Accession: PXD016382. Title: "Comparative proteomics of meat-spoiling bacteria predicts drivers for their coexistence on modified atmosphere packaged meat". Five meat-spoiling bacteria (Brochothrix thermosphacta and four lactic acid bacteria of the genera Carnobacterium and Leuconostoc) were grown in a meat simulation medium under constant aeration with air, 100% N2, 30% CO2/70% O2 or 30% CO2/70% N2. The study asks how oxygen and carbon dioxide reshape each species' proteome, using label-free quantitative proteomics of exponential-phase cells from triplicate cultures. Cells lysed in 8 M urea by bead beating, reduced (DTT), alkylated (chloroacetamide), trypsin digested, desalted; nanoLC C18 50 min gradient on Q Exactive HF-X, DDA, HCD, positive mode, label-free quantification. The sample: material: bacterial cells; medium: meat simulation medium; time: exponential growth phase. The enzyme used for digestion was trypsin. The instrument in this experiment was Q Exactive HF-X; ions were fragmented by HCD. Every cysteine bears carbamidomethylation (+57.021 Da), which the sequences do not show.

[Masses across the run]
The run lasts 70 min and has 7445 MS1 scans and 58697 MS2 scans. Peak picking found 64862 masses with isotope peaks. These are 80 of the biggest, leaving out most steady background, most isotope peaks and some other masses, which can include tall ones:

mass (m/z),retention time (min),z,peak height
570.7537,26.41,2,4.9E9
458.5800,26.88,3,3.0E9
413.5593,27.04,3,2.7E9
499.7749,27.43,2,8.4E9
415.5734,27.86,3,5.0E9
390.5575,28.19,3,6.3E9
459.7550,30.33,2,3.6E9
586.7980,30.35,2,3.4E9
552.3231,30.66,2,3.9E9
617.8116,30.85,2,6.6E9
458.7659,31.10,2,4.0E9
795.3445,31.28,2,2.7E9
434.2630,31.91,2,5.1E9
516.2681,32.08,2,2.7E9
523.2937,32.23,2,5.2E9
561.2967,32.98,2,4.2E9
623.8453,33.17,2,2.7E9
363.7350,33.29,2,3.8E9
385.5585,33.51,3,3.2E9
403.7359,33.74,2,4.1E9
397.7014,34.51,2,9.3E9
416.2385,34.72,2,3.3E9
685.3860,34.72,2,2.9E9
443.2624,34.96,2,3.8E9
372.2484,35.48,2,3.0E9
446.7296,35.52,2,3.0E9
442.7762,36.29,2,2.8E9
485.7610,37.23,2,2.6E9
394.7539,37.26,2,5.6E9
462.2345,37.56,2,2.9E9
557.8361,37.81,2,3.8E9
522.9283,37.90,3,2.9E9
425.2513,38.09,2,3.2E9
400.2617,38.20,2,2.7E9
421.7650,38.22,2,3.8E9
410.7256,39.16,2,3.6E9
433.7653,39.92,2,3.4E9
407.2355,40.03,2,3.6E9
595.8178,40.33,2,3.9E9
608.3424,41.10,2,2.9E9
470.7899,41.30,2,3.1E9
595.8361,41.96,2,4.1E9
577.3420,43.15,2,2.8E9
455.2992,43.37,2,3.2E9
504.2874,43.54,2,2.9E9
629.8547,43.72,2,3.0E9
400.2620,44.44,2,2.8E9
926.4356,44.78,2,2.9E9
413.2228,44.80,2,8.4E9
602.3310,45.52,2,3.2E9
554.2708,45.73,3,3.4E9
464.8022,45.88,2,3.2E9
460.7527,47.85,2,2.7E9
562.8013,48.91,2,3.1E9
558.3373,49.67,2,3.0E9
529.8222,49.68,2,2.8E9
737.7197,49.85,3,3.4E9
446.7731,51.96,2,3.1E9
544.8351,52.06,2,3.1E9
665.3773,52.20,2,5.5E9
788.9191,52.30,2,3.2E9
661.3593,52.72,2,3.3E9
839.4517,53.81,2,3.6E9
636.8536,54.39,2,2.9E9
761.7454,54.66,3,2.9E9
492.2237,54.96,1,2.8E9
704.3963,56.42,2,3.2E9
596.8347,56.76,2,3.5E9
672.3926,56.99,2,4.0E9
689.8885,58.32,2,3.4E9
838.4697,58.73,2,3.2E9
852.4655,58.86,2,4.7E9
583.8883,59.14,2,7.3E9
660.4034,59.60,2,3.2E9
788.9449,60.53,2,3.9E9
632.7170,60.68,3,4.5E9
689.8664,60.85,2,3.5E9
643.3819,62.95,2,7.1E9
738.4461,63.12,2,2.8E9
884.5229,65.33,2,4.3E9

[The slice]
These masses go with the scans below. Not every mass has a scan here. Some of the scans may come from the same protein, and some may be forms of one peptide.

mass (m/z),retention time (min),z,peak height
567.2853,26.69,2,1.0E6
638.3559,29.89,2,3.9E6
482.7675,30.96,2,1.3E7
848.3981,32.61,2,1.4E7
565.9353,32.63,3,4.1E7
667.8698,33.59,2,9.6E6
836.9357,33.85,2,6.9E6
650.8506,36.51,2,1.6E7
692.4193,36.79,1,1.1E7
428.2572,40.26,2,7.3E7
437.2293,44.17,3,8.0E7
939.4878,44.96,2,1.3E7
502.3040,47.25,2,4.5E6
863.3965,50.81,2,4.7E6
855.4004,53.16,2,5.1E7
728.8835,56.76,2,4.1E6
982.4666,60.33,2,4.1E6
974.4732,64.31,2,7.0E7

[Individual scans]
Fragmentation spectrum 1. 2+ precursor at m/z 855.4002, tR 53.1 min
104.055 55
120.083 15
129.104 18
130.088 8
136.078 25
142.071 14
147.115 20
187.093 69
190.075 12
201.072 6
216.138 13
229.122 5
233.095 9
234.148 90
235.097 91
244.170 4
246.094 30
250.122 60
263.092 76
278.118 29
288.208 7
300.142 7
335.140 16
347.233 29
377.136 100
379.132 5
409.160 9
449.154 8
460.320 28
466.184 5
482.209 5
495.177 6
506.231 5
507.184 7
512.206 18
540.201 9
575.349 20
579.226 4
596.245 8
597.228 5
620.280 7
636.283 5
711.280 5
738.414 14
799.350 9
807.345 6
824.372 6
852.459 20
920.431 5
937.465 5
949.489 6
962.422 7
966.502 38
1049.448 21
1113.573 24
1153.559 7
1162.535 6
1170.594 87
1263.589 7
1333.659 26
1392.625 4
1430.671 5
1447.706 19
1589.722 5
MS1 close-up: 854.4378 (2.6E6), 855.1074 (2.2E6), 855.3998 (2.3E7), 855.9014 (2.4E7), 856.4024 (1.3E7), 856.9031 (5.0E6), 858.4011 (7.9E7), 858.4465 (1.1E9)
Best hit: MMNYGFNNYDLISK
Certainty: confident
Ions assigned:
104.055 55 (Imm-M)
120.083 15 (Imm-F)
129.104 18 (y1-H2O)
130.088 8 (y1-NH3)
136.078 25 (Imm-Y)
142.071 14 (unknown)
147.115 20 (y1)
187.093 69 (unknown)
190.075 12 (unknown)
201.072 6 (unknown)
216.138 13 (y2-H2O)
229.122 5 (int. DL)
233.095 9 (unknown)
234.148 90 (y2)
235.097 91 (a2)
244.170 4 (unknown)
246.094 30 (int. MN)
250.122 60 (int. NY-CO)
263.092 76 (b2)
278.118 29 (int. NY)
288.208 7 (unknown)
300.142 7 (unknown)
335.140 16 (int. NYG)
347.233 29 (y3)
377.136 100 (b3)
379.132 5 (unknown)
409.160 9 (int. MNY)
449.154 8 (unknown)
460.320 28 (y4)
466.184 5 (int. MNYG)
482.209 5 (int. NYGF)
495.177 6 (unknown)
506.231 5 (int. NYDL)
507.184 7 (unknown)
512.206 18 (a4)
540.201 9 (b4)
575.349 20 (y5)
579.226 4 (unknown)
596.245 8 (unknown)
597.228 5 (b5)
620.280 7 (unknown)
636.283 5 (unknown)
711.280 5 (unknown)
738.414 14 (y6)
799.350 9 (unknown)
807.345 6 (unknown)
824.372 6 (unknown)
852.459 20 (y7)
920.431 5 (unknown)
937.465 5 (unknown)
949.489 6 (unknown)
962.422 7 (unknown)
966.502 38 (y8)
1049.448 21 (unknown)
1113.573 24 (y9)
1153.559 7 (y10-NH3)
1162.535 6 (unknown)
1170.594 87 (y10)
1263.589 7 (unknown)
1333.659 26 (y11)
1392.625 4 (unknown)
1430.671 5 (y12-NH3)
1447.706 19 (y12)
1589.722 5 (unknown)
Probable co-eluting peptide: MSVETISYYMSNER (2+), giving 636.28 y5; 799.35 y6; 962.42 y7; 1049.45 y8; 1162.54 y9; 1263.59 y10; 1392.63 y11

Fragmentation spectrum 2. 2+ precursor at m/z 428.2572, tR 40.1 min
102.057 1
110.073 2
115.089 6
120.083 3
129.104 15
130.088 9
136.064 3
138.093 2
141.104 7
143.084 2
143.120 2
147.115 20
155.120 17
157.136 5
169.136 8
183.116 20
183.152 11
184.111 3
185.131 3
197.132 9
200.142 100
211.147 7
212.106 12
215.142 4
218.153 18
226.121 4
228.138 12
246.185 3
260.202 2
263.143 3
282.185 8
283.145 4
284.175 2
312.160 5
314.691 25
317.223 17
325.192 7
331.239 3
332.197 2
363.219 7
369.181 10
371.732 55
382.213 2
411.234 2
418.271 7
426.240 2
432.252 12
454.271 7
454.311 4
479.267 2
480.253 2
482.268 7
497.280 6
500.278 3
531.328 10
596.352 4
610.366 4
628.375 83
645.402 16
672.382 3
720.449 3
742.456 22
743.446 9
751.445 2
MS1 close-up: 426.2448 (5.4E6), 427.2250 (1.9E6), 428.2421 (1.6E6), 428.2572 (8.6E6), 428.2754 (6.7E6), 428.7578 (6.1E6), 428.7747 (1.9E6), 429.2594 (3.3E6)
Best hit: NLPVDGLK
Certainty: confident
Ions assigned:
102.057 1 (unknown)
110.073 2 (unknown)
115.089 6 (unknown)
120.083 3 (unknown)
129.104 15 (y1-H2O)
130.088 9 (y1-NH3)
136.064 3 (unknown)
138.093 2 (unknown)
141.104 7 (unknown)
143.084 2 (unknown)
143.120 2 (unknown)
147.115 20 (y1)
155.120 17 (unknown)
157.136 5 (unknown)
169.136 8 (int. PV-CO)
183.116 20 (unknown)
183.152 11 (int. LP-CO)
184.111 3 (unknown)
185.131 3 (unknown)
197.132 9 (int. PV)
200.142 100 (a2)
211.147 7 (int. LP)
212.106 12 (unknown)
215.142 4 (unknown)
218.153 18 (unknown)
226.121 4 (unknown)
228.138 12 (b2)
246.185 3 (unknown)
260.202 2 (y2)
263.143 3 (unknown)
282.185 8 (unknown)
283.145 4 (unknown)
284.175 2 (unknown)
312.160 5 (int. PVD)
314.691 25 (y6++)
317.223 17 (y3)
325.192 7 (b3)
331.239 3 (unknown)
332.197 2 (unknown)
363.219 7 (unknown)
369.181 10 (int. PVDG)
371.732 55 (unknown)
382.213 2 (unknown)
411.234 2 (unknown)
418.271 7 (unknown)
426.240 2 (unknown)
432.252 12 (y4)
454.271 7 (unknown)
454.311 4 (unknown)
479.267 2 (unknown)
480.253 2 (unknown)
482.268 7 (int. PVDGL)
497.280 6 (unknown)
500.278 3 (unknown)
531.328 10 (unknown)
596.352 4 (unknown)
610.366 4 (y6-H2O)
628.375 83 (y6)
645.402 16 (unknown)
672.382 3 (unknown)
720.449 3 (unknown)
742.456 22 (unknown)
743.446 9 (unknown)
751.445 2 (unknown)

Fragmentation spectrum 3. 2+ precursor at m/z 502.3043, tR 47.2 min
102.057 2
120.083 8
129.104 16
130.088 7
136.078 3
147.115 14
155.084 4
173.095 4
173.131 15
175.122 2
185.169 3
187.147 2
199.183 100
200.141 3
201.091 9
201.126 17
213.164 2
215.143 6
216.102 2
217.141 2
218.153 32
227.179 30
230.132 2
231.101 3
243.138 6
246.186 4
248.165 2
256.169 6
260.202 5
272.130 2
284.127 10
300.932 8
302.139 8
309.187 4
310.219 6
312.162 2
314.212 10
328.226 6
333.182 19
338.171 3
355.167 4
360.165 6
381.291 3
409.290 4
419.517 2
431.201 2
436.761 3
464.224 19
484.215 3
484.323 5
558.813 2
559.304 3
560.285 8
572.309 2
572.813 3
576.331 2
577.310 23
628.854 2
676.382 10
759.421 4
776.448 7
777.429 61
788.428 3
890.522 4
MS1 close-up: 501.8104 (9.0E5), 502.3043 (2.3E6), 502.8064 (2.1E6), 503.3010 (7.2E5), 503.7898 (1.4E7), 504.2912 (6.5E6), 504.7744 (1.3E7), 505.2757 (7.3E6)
Best hit: LITVIMN[+0.9840]AK
Certainty: confident
Ions assigned:
102.057 2 (unknown)
120.083 8 (unknown)
129.104 16 (y1-H2O)
130.088 7 (y1-NH3)
136.078 3 (unknown)
147.115 14 (y1)
155.084 4 (unknown)
173.095 4 (unknown)
173.131 15 (unknown)
175.122 2 (unknown)
185.169 3 (int. VI-CO)
187.147 2 (int. IT-CO)
199.183 100 (a2)
200.141 3 (y2-H2O)
201.091 9 (unknown)
201.126 17 (y2-NH3)
213.164 2 (int. VI)
215.143 6 (int. IT)
216.102 2 (unknown)
217.141 2 (unknown)
218.153 32 (y2)
227.179 30 (b2)
230.132 2 (unknown)
231.101 3 (unknown)
243.138 6 (unknown)
246.186 4 (unknown)
248.165 2 (unknown)
256.169 6 (unknown)
260.202 5 (unknown)
272.130 2 (unknown)
284.127 10 (unknown)
300.932 8 (unknown)
302.139 8 (unknown)
309.187 4 (unknown)
310.219 6 (b3-H2O)
312.162 2 (unknown)
314.212 10 (int. ITV)
328.226 6 (b3)
333.182 19 (y3)
338.171 3 (unknown)
355.167 4 (unknown)
360.165 6 (int. IMN[+0.9840])
381.291 3 (unknown)
409.290 4 (b4-H2O)
419.517 2 (unknown)
431.201 2 (int. IMN[+0.9840]A)
436.761 3 (y8-H2O++)
464.224 19 (y4)
484.215 3 (unknown)
484.323 5 (unknown)
558.813 2 (unknown)
559.304 3 (unknown)
560.285 8 (y5-NH3)
572.309 2 (unknown)
572.813 3 (unknown)
576.331 2 (unknown)
577.310 23 (y5)
628.854 2 (unknown)
676.382 10 (y6)
759.421 4 (y7-H2O)
776.448 7 (unknown)
777.429 61 (y7)
788.428 3 (unknown)
890.522 4 (y8)

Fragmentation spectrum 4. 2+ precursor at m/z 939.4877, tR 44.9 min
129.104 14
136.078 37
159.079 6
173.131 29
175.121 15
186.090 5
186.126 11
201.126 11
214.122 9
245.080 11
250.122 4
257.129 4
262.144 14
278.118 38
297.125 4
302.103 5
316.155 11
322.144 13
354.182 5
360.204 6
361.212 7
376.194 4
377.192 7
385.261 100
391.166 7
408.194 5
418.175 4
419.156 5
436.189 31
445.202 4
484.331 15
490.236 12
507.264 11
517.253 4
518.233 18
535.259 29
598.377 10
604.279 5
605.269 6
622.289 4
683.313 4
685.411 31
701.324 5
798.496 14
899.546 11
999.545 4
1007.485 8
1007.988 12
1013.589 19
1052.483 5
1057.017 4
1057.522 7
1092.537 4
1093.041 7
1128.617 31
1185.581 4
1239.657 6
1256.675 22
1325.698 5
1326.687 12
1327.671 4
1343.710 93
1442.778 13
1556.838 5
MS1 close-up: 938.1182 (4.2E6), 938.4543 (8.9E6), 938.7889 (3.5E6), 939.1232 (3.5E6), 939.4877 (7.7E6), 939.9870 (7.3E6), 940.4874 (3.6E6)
Best hit: SAYNVSQDNTLSNVPLR
Certainty: confident
Ions assigned:
129.104 14 (unknown)
136.078 37 (Imm-Y)
159.079 6 (b2)
173.131 29 (int. LS-CO)
175.121 15 (y1)
186.090 5 (unknown)
186.126 11 (int. NV-CO)
201.126 11 (int. LS)
214.122 9 (int. NV)
245.080 11 (unknown)
250.122 4 (int. YN-CO)
257.129 4 (unknown)
262.144 14 (unknown)
278.118 38 (int. YN)
297.125 4 (unknown)
302.103 5 (unknown)
316.155 11 (unknown)
322.144 13 (b3)
354.182 5 (unknown)
360.204 6 (unknown)
361.212 7 (unknown)
376.194 4 (unknown)
377.192 7 (unknown)
385.261 100 (y3)
391.166 7 (unknown)
408.194 5 (a4)
418.175 4 (b4-H2O)
419.156 5 (unknown)
436.189 31 (b4)
445.202 4 (unknown)
484.331 15 (y4)
490.236 12 (unknown)
507.264 11 (a5)
517.253 4 (b5-H2O)
518.233 18 (b5-NH3)
535.259 29 (b5)
598.377 10 (y5)
604.279 5 (b6-H2O)
605.269 6 (b6-NH3)
622.289 4 (b6)
683.313 4 (unknown)
685.411 31 (y6)
701.324 5 (unknown)
798.496 14 (y7)
899.546 11 (y8)
999.545 4 (unknown)
1007.485 8 (unknown)
1007.988 12 (unknown)
1013.589 19 (y9)
1052.483 5 (unknown)
1057.017 4 (unknown)
1057.522 7 (unknown)
1092.537 4 (unknown)
1093.041 7 (unknown)
1128.617 31 (y10)
1185.581 4 (unknown)
1239.657 6 (y11-NH3)
1256.675 22 (y11)
1325.698 5 (y12-H2O)
1326.687 12 (y12-NH3)
1327.671 4 (unknown)
1343.710 93 (y12)
1442.778 13 (y13)
1556.838 5 (y14)

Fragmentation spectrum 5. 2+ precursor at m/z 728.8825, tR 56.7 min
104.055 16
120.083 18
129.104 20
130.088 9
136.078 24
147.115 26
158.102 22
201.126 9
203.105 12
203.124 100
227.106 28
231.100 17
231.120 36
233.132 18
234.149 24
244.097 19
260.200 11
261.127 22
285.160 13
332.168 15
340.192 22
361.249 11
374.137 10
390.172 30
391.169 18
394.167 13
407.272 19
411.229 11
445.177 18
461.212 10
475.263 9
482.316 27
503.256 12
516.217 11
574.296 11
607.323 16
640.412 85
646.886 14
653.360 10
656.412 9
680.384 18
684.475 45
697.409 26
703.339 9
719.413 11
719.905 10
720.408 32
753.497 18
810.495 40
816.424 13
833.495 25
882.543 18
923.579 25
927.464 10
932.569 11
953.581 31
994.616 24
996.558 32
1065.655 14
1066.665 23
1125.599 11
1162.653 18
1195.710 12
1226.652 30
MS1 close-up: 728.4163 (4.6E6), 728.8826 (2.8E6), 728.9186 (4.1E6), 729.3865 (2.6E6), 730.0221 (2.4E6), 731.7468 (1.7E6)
Best hit: MVTEYLLM[+15.9949]EAIK
Certainty: confident
Ions assigned:
104.055 16 (Imm-M)
120.083 18 (unknown)
129.104 20 (y1-H2O)
130.088 9 (y1-NH3)
136.078 24 (Imm-Y)
147.115 26 (y1)
158.102 22 (unknown)
201.126 9 (unknown)
203.105 12 (unknown)
203.124 100 (a2)
227.106 28 (unknown)
231.100 17 (unknown)
231.120 36 (b2)
233.132 18 (unknown)
234.149 24 (unknown)
244.097 19 (unknown)
260.200 11 (y2)
261.127 22 (unknown)
285.160 13 (unknown)
332.168 15 (b3)
340.192 22 (unknown)
361.249 11 (unknown)
374.137 10 (unknown)
390.172 30 (unknown)
391.169 18 (unknown)
394.167 13 (int. TEY)
407.272 19 (unknown)
411.229 11 (unknown)
445.177 18 (unknown)
461.212 10 (b4)
475.263 9 (unknown)
482.316 27 (unknown)
503.256 12 (unknown)
516.217 11 (unknown)
574.296 11 (unknown)
607.323 16 (y5)
640.412 85 (unknown)
646.886 14 (unknown)
653.360 10 (unknown)
656.412 9 (y6-CH4SO)
680.384 18 (unknown)
684.475 45 (unknown)
697.409 26 (unknown)
703.339 9 (unknown)
719.413 11 (unknown)
719.905 10 (unknown)
720.408 32 (y6)
753.497 18 (unknown)
810.495 40 (unknown)
816.424 13 (unknown)
833.495 25 (y7)
882.543 18 (unknown)
923.579 25 (unknown)
927.464 10 (unknown)
932.569 11 (unknown)
953.581 31 (unknown)
994.616 24 (unknown)
996.558 32 (y8)
1065.655 14 (unknown)
1066.665 23 (unknown)
1125.599 11 (y9)
1162.653 18 (y10-CH4SO)
1195.710 12 (unknown)
1226.652 30 (y10)
Probable co-eluting peptide: YPELAELPPLVSK (2+), giving 234.15 y2; 261.13 b2; 390.17 b3; 503.26 b4; 574.30 b5; 640.41 y6; 703.34 b6; 753.50 y7; 816.42 b7; 882.54 y8; 953.58 y9; 1066.67 y10; 1195.71 y11

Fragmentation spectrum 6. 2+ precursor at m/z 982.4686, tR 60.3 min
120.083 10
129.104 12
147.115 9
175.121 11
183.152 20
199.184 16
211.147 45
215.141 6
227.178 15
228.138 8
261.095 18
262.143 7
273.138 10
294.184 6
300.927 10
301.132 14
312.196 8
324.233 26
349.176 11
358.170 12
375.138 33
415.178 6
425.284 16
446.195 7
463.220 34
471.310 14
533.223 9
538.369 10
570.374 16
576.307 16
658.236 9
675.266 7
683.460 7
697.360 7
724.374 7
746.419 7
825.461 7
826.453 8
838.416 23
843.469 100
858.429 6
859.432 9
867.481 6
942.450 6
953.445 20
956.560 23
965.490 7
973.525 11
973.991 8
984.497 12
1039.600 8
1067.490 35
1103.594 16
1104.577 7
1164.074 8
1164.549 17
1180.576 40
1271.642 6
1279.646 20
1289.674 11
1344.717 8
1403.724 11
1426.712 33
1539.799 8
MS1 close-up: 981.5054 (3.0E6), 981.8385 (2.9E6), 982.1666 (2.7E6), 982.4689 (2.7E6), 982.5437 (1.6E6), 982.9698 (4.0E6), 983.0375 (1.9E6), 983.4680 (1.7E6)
Best hit: MENWNWM[+15.9949]LPGLINSDK
Certainty: confident
Ions assigned:
120.083 10 (unknown)
129.104 12 (y1-H2O)
147.115 9 (y1)
175.121 11 (unknown)
183.152 20 (unknown)
199.184 16 (unknown)
211.147 45 (unknown)
215.141 6 (unknown)
227.178 15 (unknown)
228.138 8 (unknown)
261.095 18 (b2)
262.143 7 (y2)
273.138 10 (unknown)
294.184 6 (unknown)
300.927 10 (unknown)
301.132 14 (unknown)
312.196 8 (unknown)
324.233 26 (unknown)
349.176 11 (y3)
358.170 12 (unknown)
375.138 33 (b3)
415.178 6 (int. NWN)
425.284 16 (unknown)
446.195 7 (y4-NH3)
463.220 34 (y4)
471.310 14 (unknown)
533.223 9 (unknown)
538.369 10 (unknown)
570.374 16 (unknown)
576.307 16 (y5)
658.236 9 (b5-NH3)
675.266 7 (b5)
683.460 7 (unknown)
697.360 7 (unknown)
724.374 7 (unknown)
746.419 7 (y7)
825.461 7 (y8-H2O)
826.453 8 (y8-NH3)
838.416 23 (unknown)
843.469 100 (y8)
858.429 6 (unknown)
859.432 9 (unknown)
867.481 6 (unknown)
942.450 6 (unknown)
953.445 20 (unknown)
956.560 23 (y9)
965.490 7 (unknown)
973.525 11 (unknown)
973.991 8 (unknown)
984.497 12 (unknown)
1039.600 8 (y10-CH4SO)
1067.490 35 (unknown)
1103.594 16 (y10)
1104.577 7 (unknown)
1164.074 8 (unknown)
1164.549 17 (unknown)
1180.576 40 (unknown)
1271.642 6 (unknown)
1279.646 20 (unknown)
1289.674 11 (y11)
1344.717 8 (unknown)
1403.724 11 (y12)
1426.712 33 (unknown)
1539.799 8 (unknown)

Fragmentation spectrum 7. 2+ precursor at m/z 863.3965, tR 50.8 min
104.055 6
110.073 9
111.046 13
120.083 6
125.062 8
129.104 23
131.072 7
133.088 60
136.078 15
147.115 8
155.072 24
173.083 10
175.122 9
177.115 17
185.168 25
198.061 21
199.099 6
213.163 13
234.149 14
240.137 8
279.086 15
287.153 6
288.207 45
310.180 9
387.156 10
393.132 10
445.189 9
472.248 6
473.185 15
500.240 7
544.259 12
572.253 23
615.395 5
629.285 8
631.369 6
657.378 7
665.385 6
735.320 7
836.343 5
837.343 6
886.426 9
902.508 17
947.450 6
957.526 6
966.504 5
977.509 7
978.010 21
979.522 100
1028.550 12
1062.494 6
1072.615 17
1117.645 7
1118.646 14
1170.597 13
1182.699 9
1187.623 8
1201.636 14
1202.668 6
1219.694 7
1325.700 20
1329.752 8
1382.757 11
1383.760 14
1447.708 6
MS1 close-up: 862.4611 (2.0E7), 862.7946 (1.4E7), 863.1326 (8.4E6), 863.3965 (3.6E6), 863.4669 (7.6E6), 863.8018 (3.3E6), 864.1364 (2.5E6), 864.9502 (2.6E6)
Against scan 1, the neutral mass is about 15.99 Da heavier. The peaks in common include scan 1's y1, y2, y8, y10 and y12. Moved by the same mass: that scan's b2 to 279.09, b3 to 393.13.
Best hit: MM[+15.9949]NYGFNNYDLISK
Certainty: tentative
Also possible: M[+15.9949]MNYGFNNYDLISK, doubtful
The peaks do not settle the modification site.
Ions assigned for the first candidate:
104.055 6 (Imm-M)
110.073 9 (unknown)
111.046 13 (unknown)
120.083 6 (Imm-F)
125.062 8 (unknown)
129.104 23 (y1-H2O)
131.072 7 (unknown)
133.088 60 (unknown)
136.078 15 (Imm-Y)
147.115 8 (y1)
155.072 24 (unknown)
173.083 10 (unknown)
175.122 9 (unknown)
177.115 17 (unknown)
185.168 25 (unknown)
198.061 21 (unknown)
199.099 6 (unknown)
213.163 13 (unknown)
234.149 14 (y2)
240.137 8 (unknown)
279.086 15 (b2)
287.153 6 (unknown)
288.207 45 (unknown)
310.180 9 (unknown)
387.156 10 (unknown)
393.132 10 (b3)
445.189 9 (unknown)
472.248 6 (unknown)
473.185 15 (unknown)
500.240 7 (unknown)
544.259 12 (unknown)
572.253 23 (unknown)
615.395 5 (unknown)
629.285 8 (unknown)
631.369 6 (unknown)
657.378 7 (unknown)
665.385 6 (unknown)
735.320 7 (unknown)
836.343 5 (unknown)
837.343 6 (unknown)
886.426 9 (unknown)
902.508 17 (unknown)
947.450 6 (unknown)
957.526 6 (unknown)
966.504 5 (y8)
977.509 7 (unknown)
978.010 21 (unknown)
979.522 100 (unknown)
1028.550 12 (unknown)
1062.494 6 (unknown)
1072.615 17 (unknown)
1117.645 7 (unknown)
1118.646 14 (unknown)
1170.597 13 (y10)
1182.699 9 (unknown)
1187.623 8 (unknown)
1201.636 14 (unknown)
1202.668 6 (unknown)
1219.694 7 (unknown)
1325.700 20 (unknown)
1329.752 8 (unknown)
1382.757 11 (unknown)
1383.760 14 (unknown)
1447.708 6 (y12)

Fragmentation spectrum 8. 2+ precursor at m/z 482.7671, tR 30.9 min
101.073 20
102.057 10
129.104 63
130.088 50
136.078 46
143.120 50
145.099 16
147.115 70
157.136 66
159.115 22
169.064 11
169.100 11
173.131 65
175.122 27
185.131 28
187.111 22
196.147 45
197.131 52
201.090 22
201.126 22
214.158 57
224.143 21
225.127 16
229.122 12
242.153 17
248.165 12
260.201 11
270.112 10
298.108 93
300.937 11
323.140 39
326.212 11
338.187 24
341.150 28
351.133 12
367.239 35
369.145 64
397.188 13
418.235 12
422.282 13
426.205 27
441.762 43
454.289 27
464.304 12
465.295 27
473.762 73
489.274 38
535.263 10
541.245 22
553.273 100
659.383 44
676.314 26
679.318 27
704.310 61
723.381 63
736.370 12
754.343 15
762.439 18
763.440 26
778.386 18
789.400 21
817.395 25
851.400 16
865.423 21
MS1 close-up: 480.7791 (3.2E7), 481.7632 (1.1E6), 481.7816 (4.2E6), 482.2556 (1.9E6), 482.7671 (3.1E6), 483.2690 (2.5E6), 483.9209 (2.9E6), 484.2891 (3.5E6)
Best hit: QLGIASM[+15.9949]TK
Certainty: confident
Ions assigned:
101.073 20 (a1)
102.057 10 (unknown)
129.104 63 (y1-H2O)
130.088 50 (y1-NH3)
136.078 46 (unknown)
143.120 50 (unknown)
145.099 16 (unknown)
147.115 70 (y1)
157.136 66 (unknown)
159.115 22 (unknown)
169.064 11 (unknown)
169.100 11 (unknown)
173.131 65 (unknown)
175.122 27 (unknown)
185.131 28 (unknown)
187.111 22 (unknown)
196.147 45 (unknown)
197.131 52 (unknown)
201.090 22 (unknown)
201.126 22 (unknown)
214.158 57 (a2)
224.143 21 (b2-H2O)
225.127 16 (b2-NH3)
229.122 12 (unknown)
242.153 17 (b2)
248.165 12 (y2)
260.201 11 (unknown)
270.112 10 (unknown)
298.108 93 (unknown)
300.937 11 (unknown)
323.140 39 (unknown)
326.212 11 (unknown)
338.187 24 (unknown)
341.150 28 (unknown)
351.133 12 (unknown)
367.239 35 (unknown)
369.145 64 (unknown)
397.188 13 (unknown)
418.235 12 (y4-CH4SO)
422.282 13 (unknown)
426.205 27 (unknown)
441.762 43 (unknown)
454.289 27 (unknown)
464.304 12 (unknown)
465.295 27 (unknown)
473.762 73 (precursor-H2O++)
489.274 38 (y5-CH4SO)
535.263 10 (y5-H2O)
541.245 22 (unknown)
553.273 100 (y5)
659.383 44 (y7-CH4SO)
676.314 26 (unknown)
679.318 27 (unknown)
704.310 61 (unknown)
723.381 63 (y7)
736.370 12 (unknown)
754.343 15 (unknown)
762.439 18 (unknown)
763.440 26 (unknown)
778.386 18 (unknown)
789.400 21 (unknown)
817.395 25 (unknown)
851.400 16 (unknown)
865.423 21 (unknown)

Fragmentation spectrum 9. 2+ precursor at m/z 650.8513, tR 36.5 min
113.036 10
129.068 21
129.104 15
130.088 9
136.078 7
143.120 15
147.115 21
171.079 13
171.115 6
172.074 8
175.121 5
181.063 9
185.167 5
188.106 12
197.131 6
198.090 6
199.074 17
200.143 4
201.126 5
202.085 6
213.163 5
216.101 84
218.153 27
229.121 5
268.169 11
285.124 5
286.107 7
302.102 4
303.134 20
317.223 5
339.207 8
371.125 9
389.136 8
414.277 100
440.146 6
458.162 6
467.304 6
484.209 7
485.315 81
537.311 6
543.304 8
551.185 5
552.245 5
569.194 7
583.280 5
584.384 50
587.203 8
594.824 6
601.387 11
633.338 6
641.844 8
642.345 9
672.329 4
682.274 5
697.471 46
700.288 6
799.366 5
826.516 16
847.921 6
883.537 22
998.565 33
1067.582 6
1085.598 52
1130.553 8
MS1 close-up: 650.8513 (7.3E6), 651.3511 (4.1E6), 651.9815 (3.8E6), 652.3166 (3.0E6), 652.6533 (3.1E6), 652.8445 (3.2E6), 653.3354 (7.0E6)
Best hit: TNSN[+0.9840]GEIVAPVAK
Certainty: tentative
Also possible: TNSN[+0.9840]GELVAPVAK, tentative
Mass alone cannot separate the I and L versions.
Ions assigned for the first candidate:
113.036 10 (unknown)
129.068 21 (unknown)
129.104 15 (y1-H2O)
130.088 9 (y1-NH3)
136.078 7 (unknown)
143.120 15 (int. VA-CO)
147.115 21 (y1)
171.079 13 (unknown)
171.115 6 (int. VA)
172.074 8 (unknown)
175.121 5 (unknown)
181.063 9 (unknown)
185.167 5 (int. IV-CO)
188.106 12 (a2)
197.131 6 (int. PV)
198.090 6 (b2-H2O)
199.074 17 (b2-NH3)
200.143 4 (y2-H2O)
201.126 5 (y2-NH3)
202.085 6 (int. NS)
213.163 5 (int. IV)
216.101 84 (b2)
218.153 27 (y2)
229.121 5 (unknown)
268.169 11 (int. VAP)
285.124 5 (b3-H2O)
286.107 7 (b3-NH3)
302.102 4 (int. N[+0.9840]GE)
303.134 20 (b3)
317.223 5 (y3)
339.207 8 (int. APVA)
371.125 9 (unknown)
389.136 8 (int. SN[+0.9840]GE)
414.277 100 (y4)
440.146 6 (unknown)
458.162 6 (b5-NH3)
467.304 6 (unknown)
484.209 7 (unknown)
485.315 81 (y5)
537.311 6 (unknown)
543.304 8 (y11++)
551.185 5 (unknown)
552.245 5 (unknown)
569.194 7 (unknown)
583.280 5 (unknown)
584.384 50 (y6)
587.203 8 (b6-NH3)
594.824 6 (unknown)
601.387 11 (unknown)
633.338 6 (unknown)
641.844 8 (precursor-H2O++)
642.345 9 (precursor-H2O++ isotope)
672.329 4 (unknown)
682.274 5 (unknown)
697.471 46 (y7)
700.288 6 (b7-NH3)
799.366 5 (b8-NH3)
826.516 16 (y8)
847.921 6 (unknown)
883.537 22 (y9)
998.565 33 (y10)
1067.582 6 (y11-H2O)
1085.598 52 (y11)
1130.553 8 (unknown)

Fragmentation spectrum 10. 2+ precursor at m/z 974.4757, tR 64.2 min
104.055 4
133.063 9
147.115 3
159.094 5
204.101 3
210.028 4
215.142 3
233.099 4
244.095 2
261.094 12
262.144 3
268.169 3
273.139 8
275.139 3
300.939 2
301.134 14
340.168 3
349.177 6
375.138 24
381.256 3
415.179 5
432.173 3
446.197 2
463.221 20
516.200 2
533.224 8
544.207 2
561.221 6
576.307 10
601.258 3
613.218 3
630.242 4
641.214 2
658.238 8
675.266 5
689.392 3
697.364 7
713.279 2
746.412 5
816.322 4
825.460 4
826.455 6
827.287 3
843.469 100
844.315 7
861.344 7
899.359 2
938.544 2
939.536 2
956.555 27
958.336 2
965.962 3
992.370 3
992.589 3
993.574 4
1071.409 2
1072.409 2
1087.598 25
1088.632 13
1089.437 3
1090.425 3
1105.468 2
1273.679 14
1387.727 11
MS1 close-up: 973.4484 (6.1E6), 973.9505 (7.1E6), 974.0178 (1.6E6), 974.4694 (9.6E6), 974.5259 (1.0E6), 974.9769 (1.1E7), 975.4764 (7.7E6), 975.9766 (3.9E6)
Relative to scan 6, this peptide measures about 15.99 Da lighter. Shared peaks include scan 6's y1, y2, y3, y4, y5, y7, y8 and y9. Moved by the same mass: scan 6's y10 to 1087.60, y11 to 1273.68, y12 to 1387.73.
Best hit: MENWNWMLPGLINSDK
Certainty: confident
Ions assigned:
104.055 4 (Imm-M)
133.063 9 (unknown)
147.115 3 (y1)
159.094 5 (Imm-W)
204.101 3 (unknown)
210.028 4 (unknown)
215.142 3 (unknown)
233.099 4 (a2)
244.095 2 (int. EN)
261.094 12 (b2)
262.144 3 (y2)
268.169 3 (int. LPG)
273.139 8 (int. NW-CO)
275.139 3 (unknown)
300.939 2 (unknown)
301.134 14 (int. NW)
340.168 3 (unknown)
349.177 6 (y3)
375.138 24 (b3)
381.256 3 (int. LPGL)
415.179 5 (int. NWN)
432.173 3 (int. NWM)
446.197 2 (y4-NH3)
463.221 20 (y4)
516.200 2 (unknown)
533.224 8 (a4)
544.207 2 (unknown)
561.221 6 (b4)
576.307 10 (y5)
601.258 3 (int. NWNW)
613.218 3 (unknown)
630.242 4 (unknown)
641.214 2 (unknown)
658.238 8 (b5-NH3)
675.266 5 (b5)
689.392 3 (y6)
697.364 7 (unknown)
713.279 2 (unknown)
746.412 5 (y7)
816.322 4 (unknown)
825.460 4 (y8-H2O)
826.455 6 (unknown)
827.287 3 (unknown)
843.469 100 (y8)
844.315 7 (b6-NH3)
861.344 7 (b6)
899.359 2 (unknown)
938.544 2 (y9-H2O)
939.536 2 (y9-NH3)
956.555 27 (y9)
958.336 2 (unknown)
965.962 3 (precursor-NH3++)
992.370 3 (unknown)
992.589 3 (unknown)
993.574 4 (unknown)
1071.409 2 (unknown)
1072.409 2 (unknown)
1087.598 25 (y10)
1088.632 13 (unknown)
1089.437 3 (unknown)
1090.425 3 (unknown)
1105.468 2 (b8)
1273.679 14 (y11)
1387.727 11 (y12)

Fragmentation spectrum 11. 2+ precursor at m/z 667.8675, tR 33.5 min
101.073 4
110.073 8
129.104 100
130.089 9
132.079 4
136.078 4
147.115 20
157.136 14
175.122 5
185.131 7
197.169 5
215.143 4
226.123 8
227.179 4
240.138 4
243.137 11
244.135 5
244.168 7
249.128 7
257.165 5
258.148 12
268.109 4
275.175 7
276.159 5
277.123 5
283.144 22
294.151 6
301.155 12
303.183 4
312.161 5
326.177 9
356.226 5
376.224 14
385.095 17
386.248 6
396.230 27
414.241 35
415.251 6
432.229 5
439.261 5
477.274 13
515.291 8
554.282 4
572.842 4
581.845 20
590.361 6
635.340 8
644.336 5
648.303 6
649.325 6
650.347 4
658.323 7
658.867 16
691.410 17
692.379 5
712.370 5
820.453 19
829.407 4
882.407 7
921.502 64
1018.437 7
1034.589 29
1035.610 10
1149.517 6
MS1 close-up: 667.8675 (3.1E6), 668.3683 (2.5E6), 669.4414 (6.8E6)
Best hit: GDKLTETLTTQK
Certainty: fairly confident
Ions assigned:
101.073 4 (Imm-Q)
110.073 8 (unknown)
129.104 100 (y1-H2O)
130.089 9 (y1-NH3)
132.079 4 (unknown)
136.078 4 (unknown)
147.115 20 (y1)
157.136 14 (unknown)
175.122 5 (unknown)
185.131 7 (unknown)
197.169 5 (unknown)
215.143 4 (int. LT)
226.123 8 (unknown)
227.179 4 (unknown)
240.138 4 (unknown)
243.137 11 (unknown)
244.135 5 (int. DK)
244.168 7 (unknown)
249.128 7 (unknown)
257.165 5 (y2-H2O)
258.148 12 (y2-NH3)
268.109 4 (unknown)
275.175 7 (y2)
276.159 5 (unknown)
277.123 5 (unknown)
283.144 22 (b3-H2O)
294.151 6 (unknown)
301.155 12 (b3)
303.183 4 (unknown)
312.161 5 (unknown)
326.177 9 (unknown)
356.226 5 (unknown)
376.224 14 (y3)
385.095 17 (unknown)
386.248 6 (a4)
396.230 27 (b4-H2O)
414.241 35 (b4)
415.251 6 (unknown)
432.229 5 (unknown)
439.261 5 (unknown)
477.274 13 (y4)
515.291 8 (b5)
554.282 4 (unknown)
572.842 4 (y10-H2O++)
581.845 20 (y10++)
590.361 6 (y5)
635.340 8 (unknown)
644.336 5 (b6)
648.303 6 (unknown)
649.325 6 (unknown)
650.347 4 (unknown)
658.323 7 (unknown)
658.867 16 (precursor-H2O++)
691.410 17 (y6)
692.379 5 (unknown)
712.370 5 (unknown)
820.453 19 (y7)
829.407 4 (unknown)
882.407 7 (unknown)
921.502 64 (y8)
1018.437 7 (unknown)
1034.589 29 (y9)
1035.610 10 (unknown)
1149.517 6 (unknown)

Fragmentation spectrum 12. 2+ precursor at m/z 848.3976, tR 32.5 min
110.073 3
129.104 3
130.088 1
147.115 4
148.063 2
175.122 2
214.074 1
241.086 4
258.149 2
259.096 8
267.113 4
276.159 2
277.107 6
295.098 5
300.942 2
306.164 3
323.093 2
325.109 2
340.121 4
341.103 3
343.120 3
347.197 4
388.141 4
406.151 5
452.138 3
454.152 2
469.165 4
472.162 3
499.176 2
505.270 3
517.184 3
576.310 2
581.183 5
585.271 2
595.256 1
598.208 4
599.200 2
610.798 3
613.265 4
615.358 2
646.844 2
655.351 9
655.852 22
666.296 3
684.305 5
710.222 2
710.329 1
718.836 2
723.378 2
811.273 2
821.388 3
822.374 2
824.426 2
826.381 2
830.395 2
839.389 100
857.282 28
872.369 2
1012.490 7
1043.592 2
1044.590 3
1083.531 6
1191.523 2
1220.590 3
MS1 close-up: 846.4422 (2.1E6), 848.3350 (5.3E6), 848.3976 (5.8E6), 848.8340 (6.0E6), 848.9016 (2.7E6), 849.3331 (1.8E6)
Best hit: TGTTDHAGMTFAGTAEK
Certainty: confident
Ions assigned:
110.073 3 (Imm-H)
129.104 3 (y1-H2O)
130.088 1 (y1-NH3)
147.115 4 (y1)
148.063 2 (unknown)
175.122 2 (unknown)
214.074 1 (unknown)
241.086 4 (unknown)
258.149 2 (y2-H2O)
259.096 8 (unknown)
267.113 4 (unknown)
276.159 2 (y2)
277.107 6 (unknown)
295.098 5 (unknown)
300.942 2 (unknown)
306.164 3 (unknown)
323.093 2 (unknown)
325.109 2 (unknown)
340.121 4 (unknown)
341.103 3 (unknown)
343.120 3 (unknown)
347.197 4 (y3)
388.141 4 (unknown)
406.151 5 (unknown)
452.138 3 (unknown)
454.152 2 (unknown)
469.165 4 (unknown)
472.162 3 (unknown)
499.176 2 (unknown)
505.270 3 (y5)
517.184 3 (unknown)
576.310 2 (y6)
581.183 5 (unknown)
585.271 2 (a6)
595.256 1 (b6-H2O)
598.208 4 (unknown)
599.200 2 (unknown)
610.798 3 (y12++)
613.265 4 (b6)
615.358 2 (unknown)
646.844 2 (unknown)
655.351 9 (unknown)
655.852 22 (unknown)
666.296 3 (b7-H2O)
684.305 5 (b7)
710.222 2 (unknown)
710.329 1 (y14-NH3++)
718.836 2 (y14++)
723.378 2 (y7)
811.273 2 (unknown)
821.388 3 (unknown)
822.374 2 (unknown)
824.426 2 (y8)
826.381 2 (unknown)
830.395 2 (unknown)
839.389 100 (precursor-H2O++)
857.282 28 (unknown)
872.369 2 (b9)
1012.490 7 (y10)
1043.592 2 (unknown)
1044.590 3 (unknown)
1083.531 6 (y11)
1191.523 2 (b12)
1220.590 3 (y12)

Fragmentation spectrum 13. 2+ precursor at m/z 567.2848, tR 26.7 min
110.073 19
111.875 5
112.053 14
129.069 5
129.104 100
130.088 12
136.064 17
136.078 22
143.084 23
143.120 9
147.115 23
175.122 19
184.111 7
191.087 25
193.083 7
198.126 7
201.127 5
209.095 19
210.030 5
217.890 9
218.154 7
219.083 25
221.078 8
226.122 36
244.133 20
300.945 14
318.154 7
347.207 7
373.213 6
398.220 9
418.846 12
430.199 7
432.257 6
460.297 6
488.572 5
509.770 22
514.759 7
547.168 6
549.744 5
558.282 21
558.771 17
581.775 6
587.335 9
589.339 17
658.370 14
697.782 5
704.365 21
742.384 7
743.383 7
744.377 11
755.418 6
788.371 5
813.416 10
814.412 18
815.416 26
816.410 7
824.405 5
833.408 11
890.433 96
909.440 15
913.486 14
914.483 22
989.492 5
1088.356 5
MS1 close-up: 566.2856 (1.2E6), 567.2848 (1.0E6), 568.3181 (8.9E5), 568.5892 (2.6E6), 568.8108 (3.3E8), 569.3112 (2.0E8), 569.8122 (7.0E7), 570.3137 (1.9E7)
Best hit: DKGEN[+0.9840]ELTAR
Certainty: confident
Ions assigned:
110.073 19 (unknown)
111.875 5 (unknown)
112.053 14 (unknown)
129.069 5 (unknown)
129.104 100 (unknown)
130.088 12 (unknown)
136.064 17 (unknown)
136.078 22 (unknown)
143.084 23 (unknown)
143.120 9 (unknown)
147.115 23 (unknown)
175.122 19 (y1)
184.111 7 (unknown)
191.087 25 (unknown)
193.083 7 (unknown)
198.126 7 (unknown)
201.127 5 (unknown)
209.095 19 (unknown)
210.030 5 (unknown)
217.890 9 (unknown)
218.154 7 (unknown)
219.083 25 (unknown)
221.078 8 (unknown)
226.122 36 (b2-H2O)
244.133 20 (b2)
300.945 14 (unknown)
318.154 7 (unknown)
347.207 7 (y3)
373.213 6 (unknown)
398.220 9 (unknown)
418.846 12 (unknown)
430.199 7 (b4)
432.257 6 (unknown)
460.297 6 (y4)
488.572 5 (unknown)
509.770 22 (y9++)
514.759 7 (unknown)
547.168 6 (unknown)
549.744 5 (unknown)
558.282 21 (precursor-H2O++)
558.771 17 (precursor-NH3++)
581.775 6 (unknown)
587.335 9 (unknown)
589.339 17 (y5)
658.370 14 (unknown)
697.782 5 (unknown)
704.365 21 (y6)
742.384 7 (unknown)
743.383 7 (unknown)
744.377 11 (unknown)
755.418 6 (unknown)
788.371 5 (unknown)
813.416 10 (unknown)
814.412 18 (unknown)
815.416 26 (unknown)
816.410 7 (unknown)
824.405 5 (unknown)
833.408 11 (y7)
890.433 96 (y8)
909.440 15 (unknown)
913.486 14 (unknown)
914.483 22 (unknown)
989.492 5 (unknown)
1088.356 5 (unknown)

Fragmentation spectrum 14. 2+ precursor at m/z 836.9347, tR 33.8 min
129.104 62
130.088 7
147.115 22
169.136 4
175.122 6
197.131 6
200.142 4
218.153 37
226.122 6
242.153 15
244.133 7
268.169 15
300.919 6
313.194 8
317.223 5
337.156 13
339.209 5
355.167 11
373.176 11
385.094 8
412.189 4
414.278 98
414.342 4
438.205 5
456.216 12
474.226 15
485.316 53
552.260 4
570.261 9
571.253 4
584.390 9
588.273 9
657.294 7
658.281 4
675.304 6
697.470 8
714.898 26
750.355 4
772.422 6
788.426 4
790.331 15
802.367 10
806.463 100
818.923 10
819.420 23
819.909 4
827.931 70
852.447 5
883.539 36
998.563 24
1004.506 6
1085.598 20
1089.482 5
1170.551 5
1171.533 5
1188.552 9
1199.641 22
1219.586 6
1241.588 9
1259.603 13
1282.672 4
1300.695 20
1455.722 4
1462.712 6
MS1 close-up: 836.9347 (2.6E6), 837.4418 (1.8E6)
Best hit: EDKTNSN[+0.9840]GEIVAPVAK
Certainty: tentative
Also possible: EDKTNSN[+0.9840]GELVAPVAK, tentative
Mass alone cannot separate the I and L versions.
Ions assigned for the first candidate:
129.104 62 (y1-H2O)
130.088 7 (y1-NH3)
147.115 22 (y1)
169.136 4 (int. PV-CO)
175.122 6 (unknown)
197.131 6 (int. PV)
200.142 4 (y2-H2O)
218.153 37 (y2)
226.122 6 (unknown)
242.153 15 (unknown)
244.133 7 (int. DK)
268.169 15 (int. VAP)
300.919 6 (unknown)
313.194 8 (unknown)
317.223 5 (y3)
337.156 13 (unknown)
339.209 5 (int. APVA)
355.167 11 (b3-H2O)
373.176 11 (b3)
385.094 8 (unknown)
412.189 4 (unknown)
414.278 98 (y4)
414.342 4 (unknown)
438.205 5 (unknown)
456.216 12 (b4-H2O)
474.226 15 (b4)
485.316 53 (y5)
552.260 4 (unknown)
570.261 9 (b5-H2O)
571.253 4 (unknown)
584.390 9 (y6)
588.273 9 (b5)
657.294 7 (b6-H2O)
658.281 4 (b6-NH3)
675.304 6 (b6)
697.470 8 (y7)
714.898 26 (y14++)
750.355 4 (unknown)
772.422 6 (y15++)
788.426 4 (unknown)
790.331 15 (b7)
802.367 10 (unknown)
806.463 100 (unknown)
818.923 10 (unknown)
819.420 23 (unknown)
819.909 4 (unknown)
827.931 70 (precursor-H2O++)
852.447 5 (unknown)
883.539 36 (y9)
998.563 24 (y10)
1004.506 6 (unknown)
1085.598 20 (y11)
1089.482 5 (b10)
1170.551 5 (b11-H2O)
1171.533 5 (b11-NH3)
1188.552 9 (b11)
1199.641 22 (y12)
1219.586 6 (unknown)
1241.588 9 (b12-H2O)
1259.603 13 (b12)
1282.672 4 (y13-H2O)
1300.695 20 (y13)
1455.722 4 (b14)
1462.712 6 (unknown)

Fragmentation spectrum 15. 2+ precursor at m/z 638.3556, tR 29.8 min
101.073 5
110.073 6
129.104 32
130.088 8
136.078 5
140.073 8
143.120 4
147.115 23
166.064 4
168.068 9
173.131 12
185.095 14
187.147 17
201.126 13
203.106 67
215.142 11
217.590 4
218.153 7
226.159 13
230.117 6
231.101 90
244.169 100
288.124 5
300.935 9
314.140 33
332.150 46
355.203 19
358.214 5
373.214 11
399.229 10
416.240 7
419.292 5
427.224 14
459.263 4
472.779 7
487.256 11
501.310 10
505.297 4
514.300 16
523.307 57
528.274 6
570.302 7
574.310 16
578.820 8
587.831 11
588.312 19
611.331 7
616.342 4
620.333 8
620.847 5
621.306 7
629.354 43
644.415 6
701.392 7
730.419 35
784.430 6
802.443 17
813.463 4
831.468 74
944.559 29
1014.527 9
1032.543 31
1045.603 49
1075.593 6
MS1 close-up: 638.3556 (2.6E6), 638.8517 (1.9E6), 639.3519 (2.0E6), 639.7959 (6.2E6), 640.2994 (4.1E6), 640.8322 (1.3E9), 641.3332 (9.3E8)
Best hit: TETLTTQKEPK
Certainty: confident
Ions assigned:
101.073 5 (Imm-Q)
110.073 6 (unknown)
129.104 32 (y1-H2O)
130.088 8 (y1-NH3)
136.078 5 (unknown)
140.073 8 (unknown)
143.120 4 (unknown)
147.115 23 (y1)
166.064 4 (unknown)
168.068 9 (unknown)
173.131 12 (unknown)
185.095 14 (unknown)
187.147 17 (int. TL-CO)
201.126 13 (unknown)
203.106 67 (a2)
215.142 11 (int. TL)
217.590 4 (unknown)
218.153 7 (unknown)
226.159 13 (y2-H2O)
230.117 6 (int. TQ)
231.101 90 (b2)
244.169 100 (y2)
288.124 5 (unknown)
300.935 9 (unknown)
314.140 33 (b3-H2O)
332.150 46 (b3)
355.203 19 (y3-H2O)
358.214 5 (int. TQK)
373.214 11 (y3)
399.229 10 (unknown)
416.240 7 (y7++)
419.292 5 (unknown)
427.224 14 (b4-H2O)
459.263 4 (int. TTQK)
472.779 7 (y8++)
487.256 11 (int. TQKE)
501.310 10 (y4)
505.297 4 (unknown)
514.300 16 (y9-H2O++)
523.307 57 (y9++)
528.274 6 (b5-H2O)
570.302 7 (unknown)
574.310 16 (unknown)
578.820 8 (y10-H2O++)
587.831 11 (y10++)
588.312 19 (unknown)
611.331 7 (unknown)
616.342 4 (unknown)
620.333 8 (unknown)
620.847 5 (unknown)
621.306 7 (unknown)
629.354 43 (precursor-H2O++)
644.415 6 (unknown)
701.392 7 (unknown)
730.419 35 (y6)
784.430 6 (unknown)
802.443 17 (unknown)
813.463 4 (y7-H2O)
831.468 74 (y7)
944.559 29 (y8)
1014.527 9 (b9-H2O)
1032.543 31 (b9)
1045.603 49 (y9)
1075.593 6 (unknown)

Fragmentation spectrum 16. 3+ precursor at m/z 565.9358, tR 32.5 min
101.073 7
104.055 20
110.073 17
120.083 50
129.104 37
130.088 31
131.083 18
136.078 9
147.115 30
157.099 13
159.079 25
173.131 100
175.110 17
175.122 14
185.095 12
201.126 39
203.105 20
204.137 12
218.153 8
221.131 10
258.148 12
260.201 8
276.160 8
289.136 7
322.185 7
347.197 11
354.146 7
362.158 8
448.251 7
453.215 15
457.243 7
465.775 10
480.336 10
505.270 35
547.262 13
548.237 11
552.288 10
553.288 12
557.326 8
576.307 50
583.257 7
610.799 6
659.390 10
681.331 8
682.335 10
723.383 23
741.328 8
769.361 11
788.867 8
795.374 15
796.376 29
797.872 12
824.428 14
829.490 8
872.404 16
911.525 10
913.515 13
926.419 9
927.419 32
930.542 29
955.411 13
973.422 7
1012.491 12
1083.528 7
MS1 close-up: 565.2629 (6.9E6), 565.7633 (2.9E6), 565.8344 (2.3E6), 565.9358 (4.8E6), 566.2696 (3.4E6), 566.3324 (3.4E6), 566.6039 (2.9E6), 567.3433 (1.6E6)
Same neutral mass as scan 12, in a different charge state and at about the same time. Recurring here: scan 12's y3, y5, y6, y7, y8, y10, y11 and y12++.
Best hit: TGTTDHAGMTFAGTAEK
Certainty: confident
Ions assigned:
101.073 7 (unknown)
104.055 20 (Imm-M)
110.073 17 (Imm-H)
120.083 50 (Imm-F)
129.104 37 (y1-H2O)
130.088 31 (y1-NH3)
131.083 18 (a2)
136.078 9 (unknown)
147.115 30 (y1)
157.099 13 (unknown)
159.079 25 (b2)
173.131 100 (unknown)
175.110 17 (unknown)
175.122 14 (unknown)
185.095 12 (unknown)
201.126 39 (unknown)
203.105 20 (unknown)
204.137 12 (unknown)
218.153 8 (unknown)
221.131 10 (unknown)
258.148 12 (y2-H2O)
260.201 8 (unknown)
276.160 8 (y2)
289.136 7 (unknown)
322.185 7 (unknown)
347.197 11 (y3)
354.146 7 (int. TDH)
362.158 8 (b8-H2O++)
448.251 7 (y4)
453.215 15 (unknown)
457.243 7 (unknown)
465.775 10 (unknown)
480.336 10 (unknown)
505.270 35 (y5)
547.262 13 (unknown)
548.237 11 (unknown)
552.288 10 (unknown)
553.288 12 (unknown)
557.326 8 (unknown)
576.307 50 (y6)
583.257 7 (unknown)
610.799 6 (y12++)
659.390 10 (unknown)
681.331 8 (unknown)
682.335 10 (unknown)
723.383 23 (y7)
741.328 8 (b8)
769.361 11 (y15++)
788.867 8 (y16-H2O++)
795.374 15 (unknown)
796.376 29 (unknown)
797.872 12 (y16++)
824.428 14 (y8)
829.490 8 (unknown)
872.404 16 (unknown)
911.525 10 (unknown)
913.515 13 (unknown)
926.419 9 (unknown)
927.419 32 (unknown)
930.542 29 (unknown)
955.411 13 (b10-H2O)
973.422 7 (b10)
1012.491 12 (y10)
1083.528 7 (y11)
Probable co-eluting peptide: TTMNEVYDR (2+), giving 175.12 y1; 203.11 b2; 453.22 y3; 552.29 y4; 681.33 y5; 795.37 y6; 926.42 y7

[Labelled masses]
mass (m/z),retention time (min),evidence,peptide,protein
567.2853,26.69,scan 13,DKGEN[+0.9840]ELTAR,serine-type D-Ala-D-Ala carboxypeptidase (A0A1D2M098)
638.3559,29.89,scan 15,TETLTTQKEPK,serine-type D-Ala-D-Ala carboxypeptidase (A0A1D2M098)
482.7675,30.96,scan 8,QLGIASM[+15.9949]TK,serine-type D-Ala-D-Ala carboxypeptidase (A0A1D2M098)
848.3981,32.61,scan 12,TGTTDHAGMTFAGTAEK,serine-type D-Ala-D-Ala carboxypeptidase (A0A1D2M098)
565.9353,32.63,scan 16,TGTTDHAGMTFAGTAEK,serine-type D-Ala-D-Ala carboxypeptidase (A0A1D2M098)
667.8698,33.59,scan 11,GDKLTETLTTQK,serine-type D-Ala-D-Ala carboxypeptidase (A0A1D2M098)
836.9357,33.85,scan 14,EDKTNSN[+0.9840]GEIVAPVAK (I or L uncertain),serine-type D-Ala-D-Ala carboxypeptidase (A0A1D2M098)
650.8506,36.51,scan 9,TNSN[+0.9840]GEIVAPVAK (I or L uncertain),serine-type D-Ala-D-Ala carboxypeptidase (A0A1D2M098)
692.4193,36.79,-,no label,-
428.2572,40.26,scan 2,NLPVDGLK,serine-type D-Ala-D-Ala carboxypeptidase (A0A1D2M098)
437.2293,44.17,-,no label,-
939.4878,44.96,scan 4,SAYNVSQDNTLSNVPLR,serine-type D-Ala-D-Ala carboxypeptidase (A0A1D2M098)
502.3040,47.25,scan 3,LITVIMN[+0.9840]AK,serine-type D-Ala-D-Ala carboxypeptidase (A0A1D2M098)
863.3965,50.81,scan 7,MM[+15.9949]NYGFNNYDLISK (site uncertain),serine-type D-Ala-D-Ala carboxypeptidase (A0A1D2M098)
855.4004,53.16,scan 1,MMNYGFNNYDLISK,serine-type D-Ala-D-Ala carboxypeptidase (A0A1D2M098)
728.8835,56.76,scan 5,MVTEYLLM[+15.9949]EAIK,serine-type D-Ala-D-Ala carboxypeptidase (A0A1D2M098)
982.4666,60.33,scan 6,MENWNWM[+15.9949]LPGLINSDK,serine-type D-Ala-D-Ala carboxypeptidase (A0A1D2M098)
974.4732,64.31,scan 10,MENWNWMLPGLINSDK,serine-type D-Ala-D-Ala carboxypeptidase (A0A1D2M098)

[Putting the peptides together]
- Scans 1, 2, 3, 4, 5, 6, 7, 8, 9, 10, 11, 12, 13, 14, 15 and 16: 13 peptides of serine-type D-Ala-D-Ala carboxypeptidase (CNY62_05985, A0A1D2M098). These scans cover residues 60-80, 95-111, 186-195, 232-272, 277-285, 305-318, 331-345 and 364-379 of its 448 residues.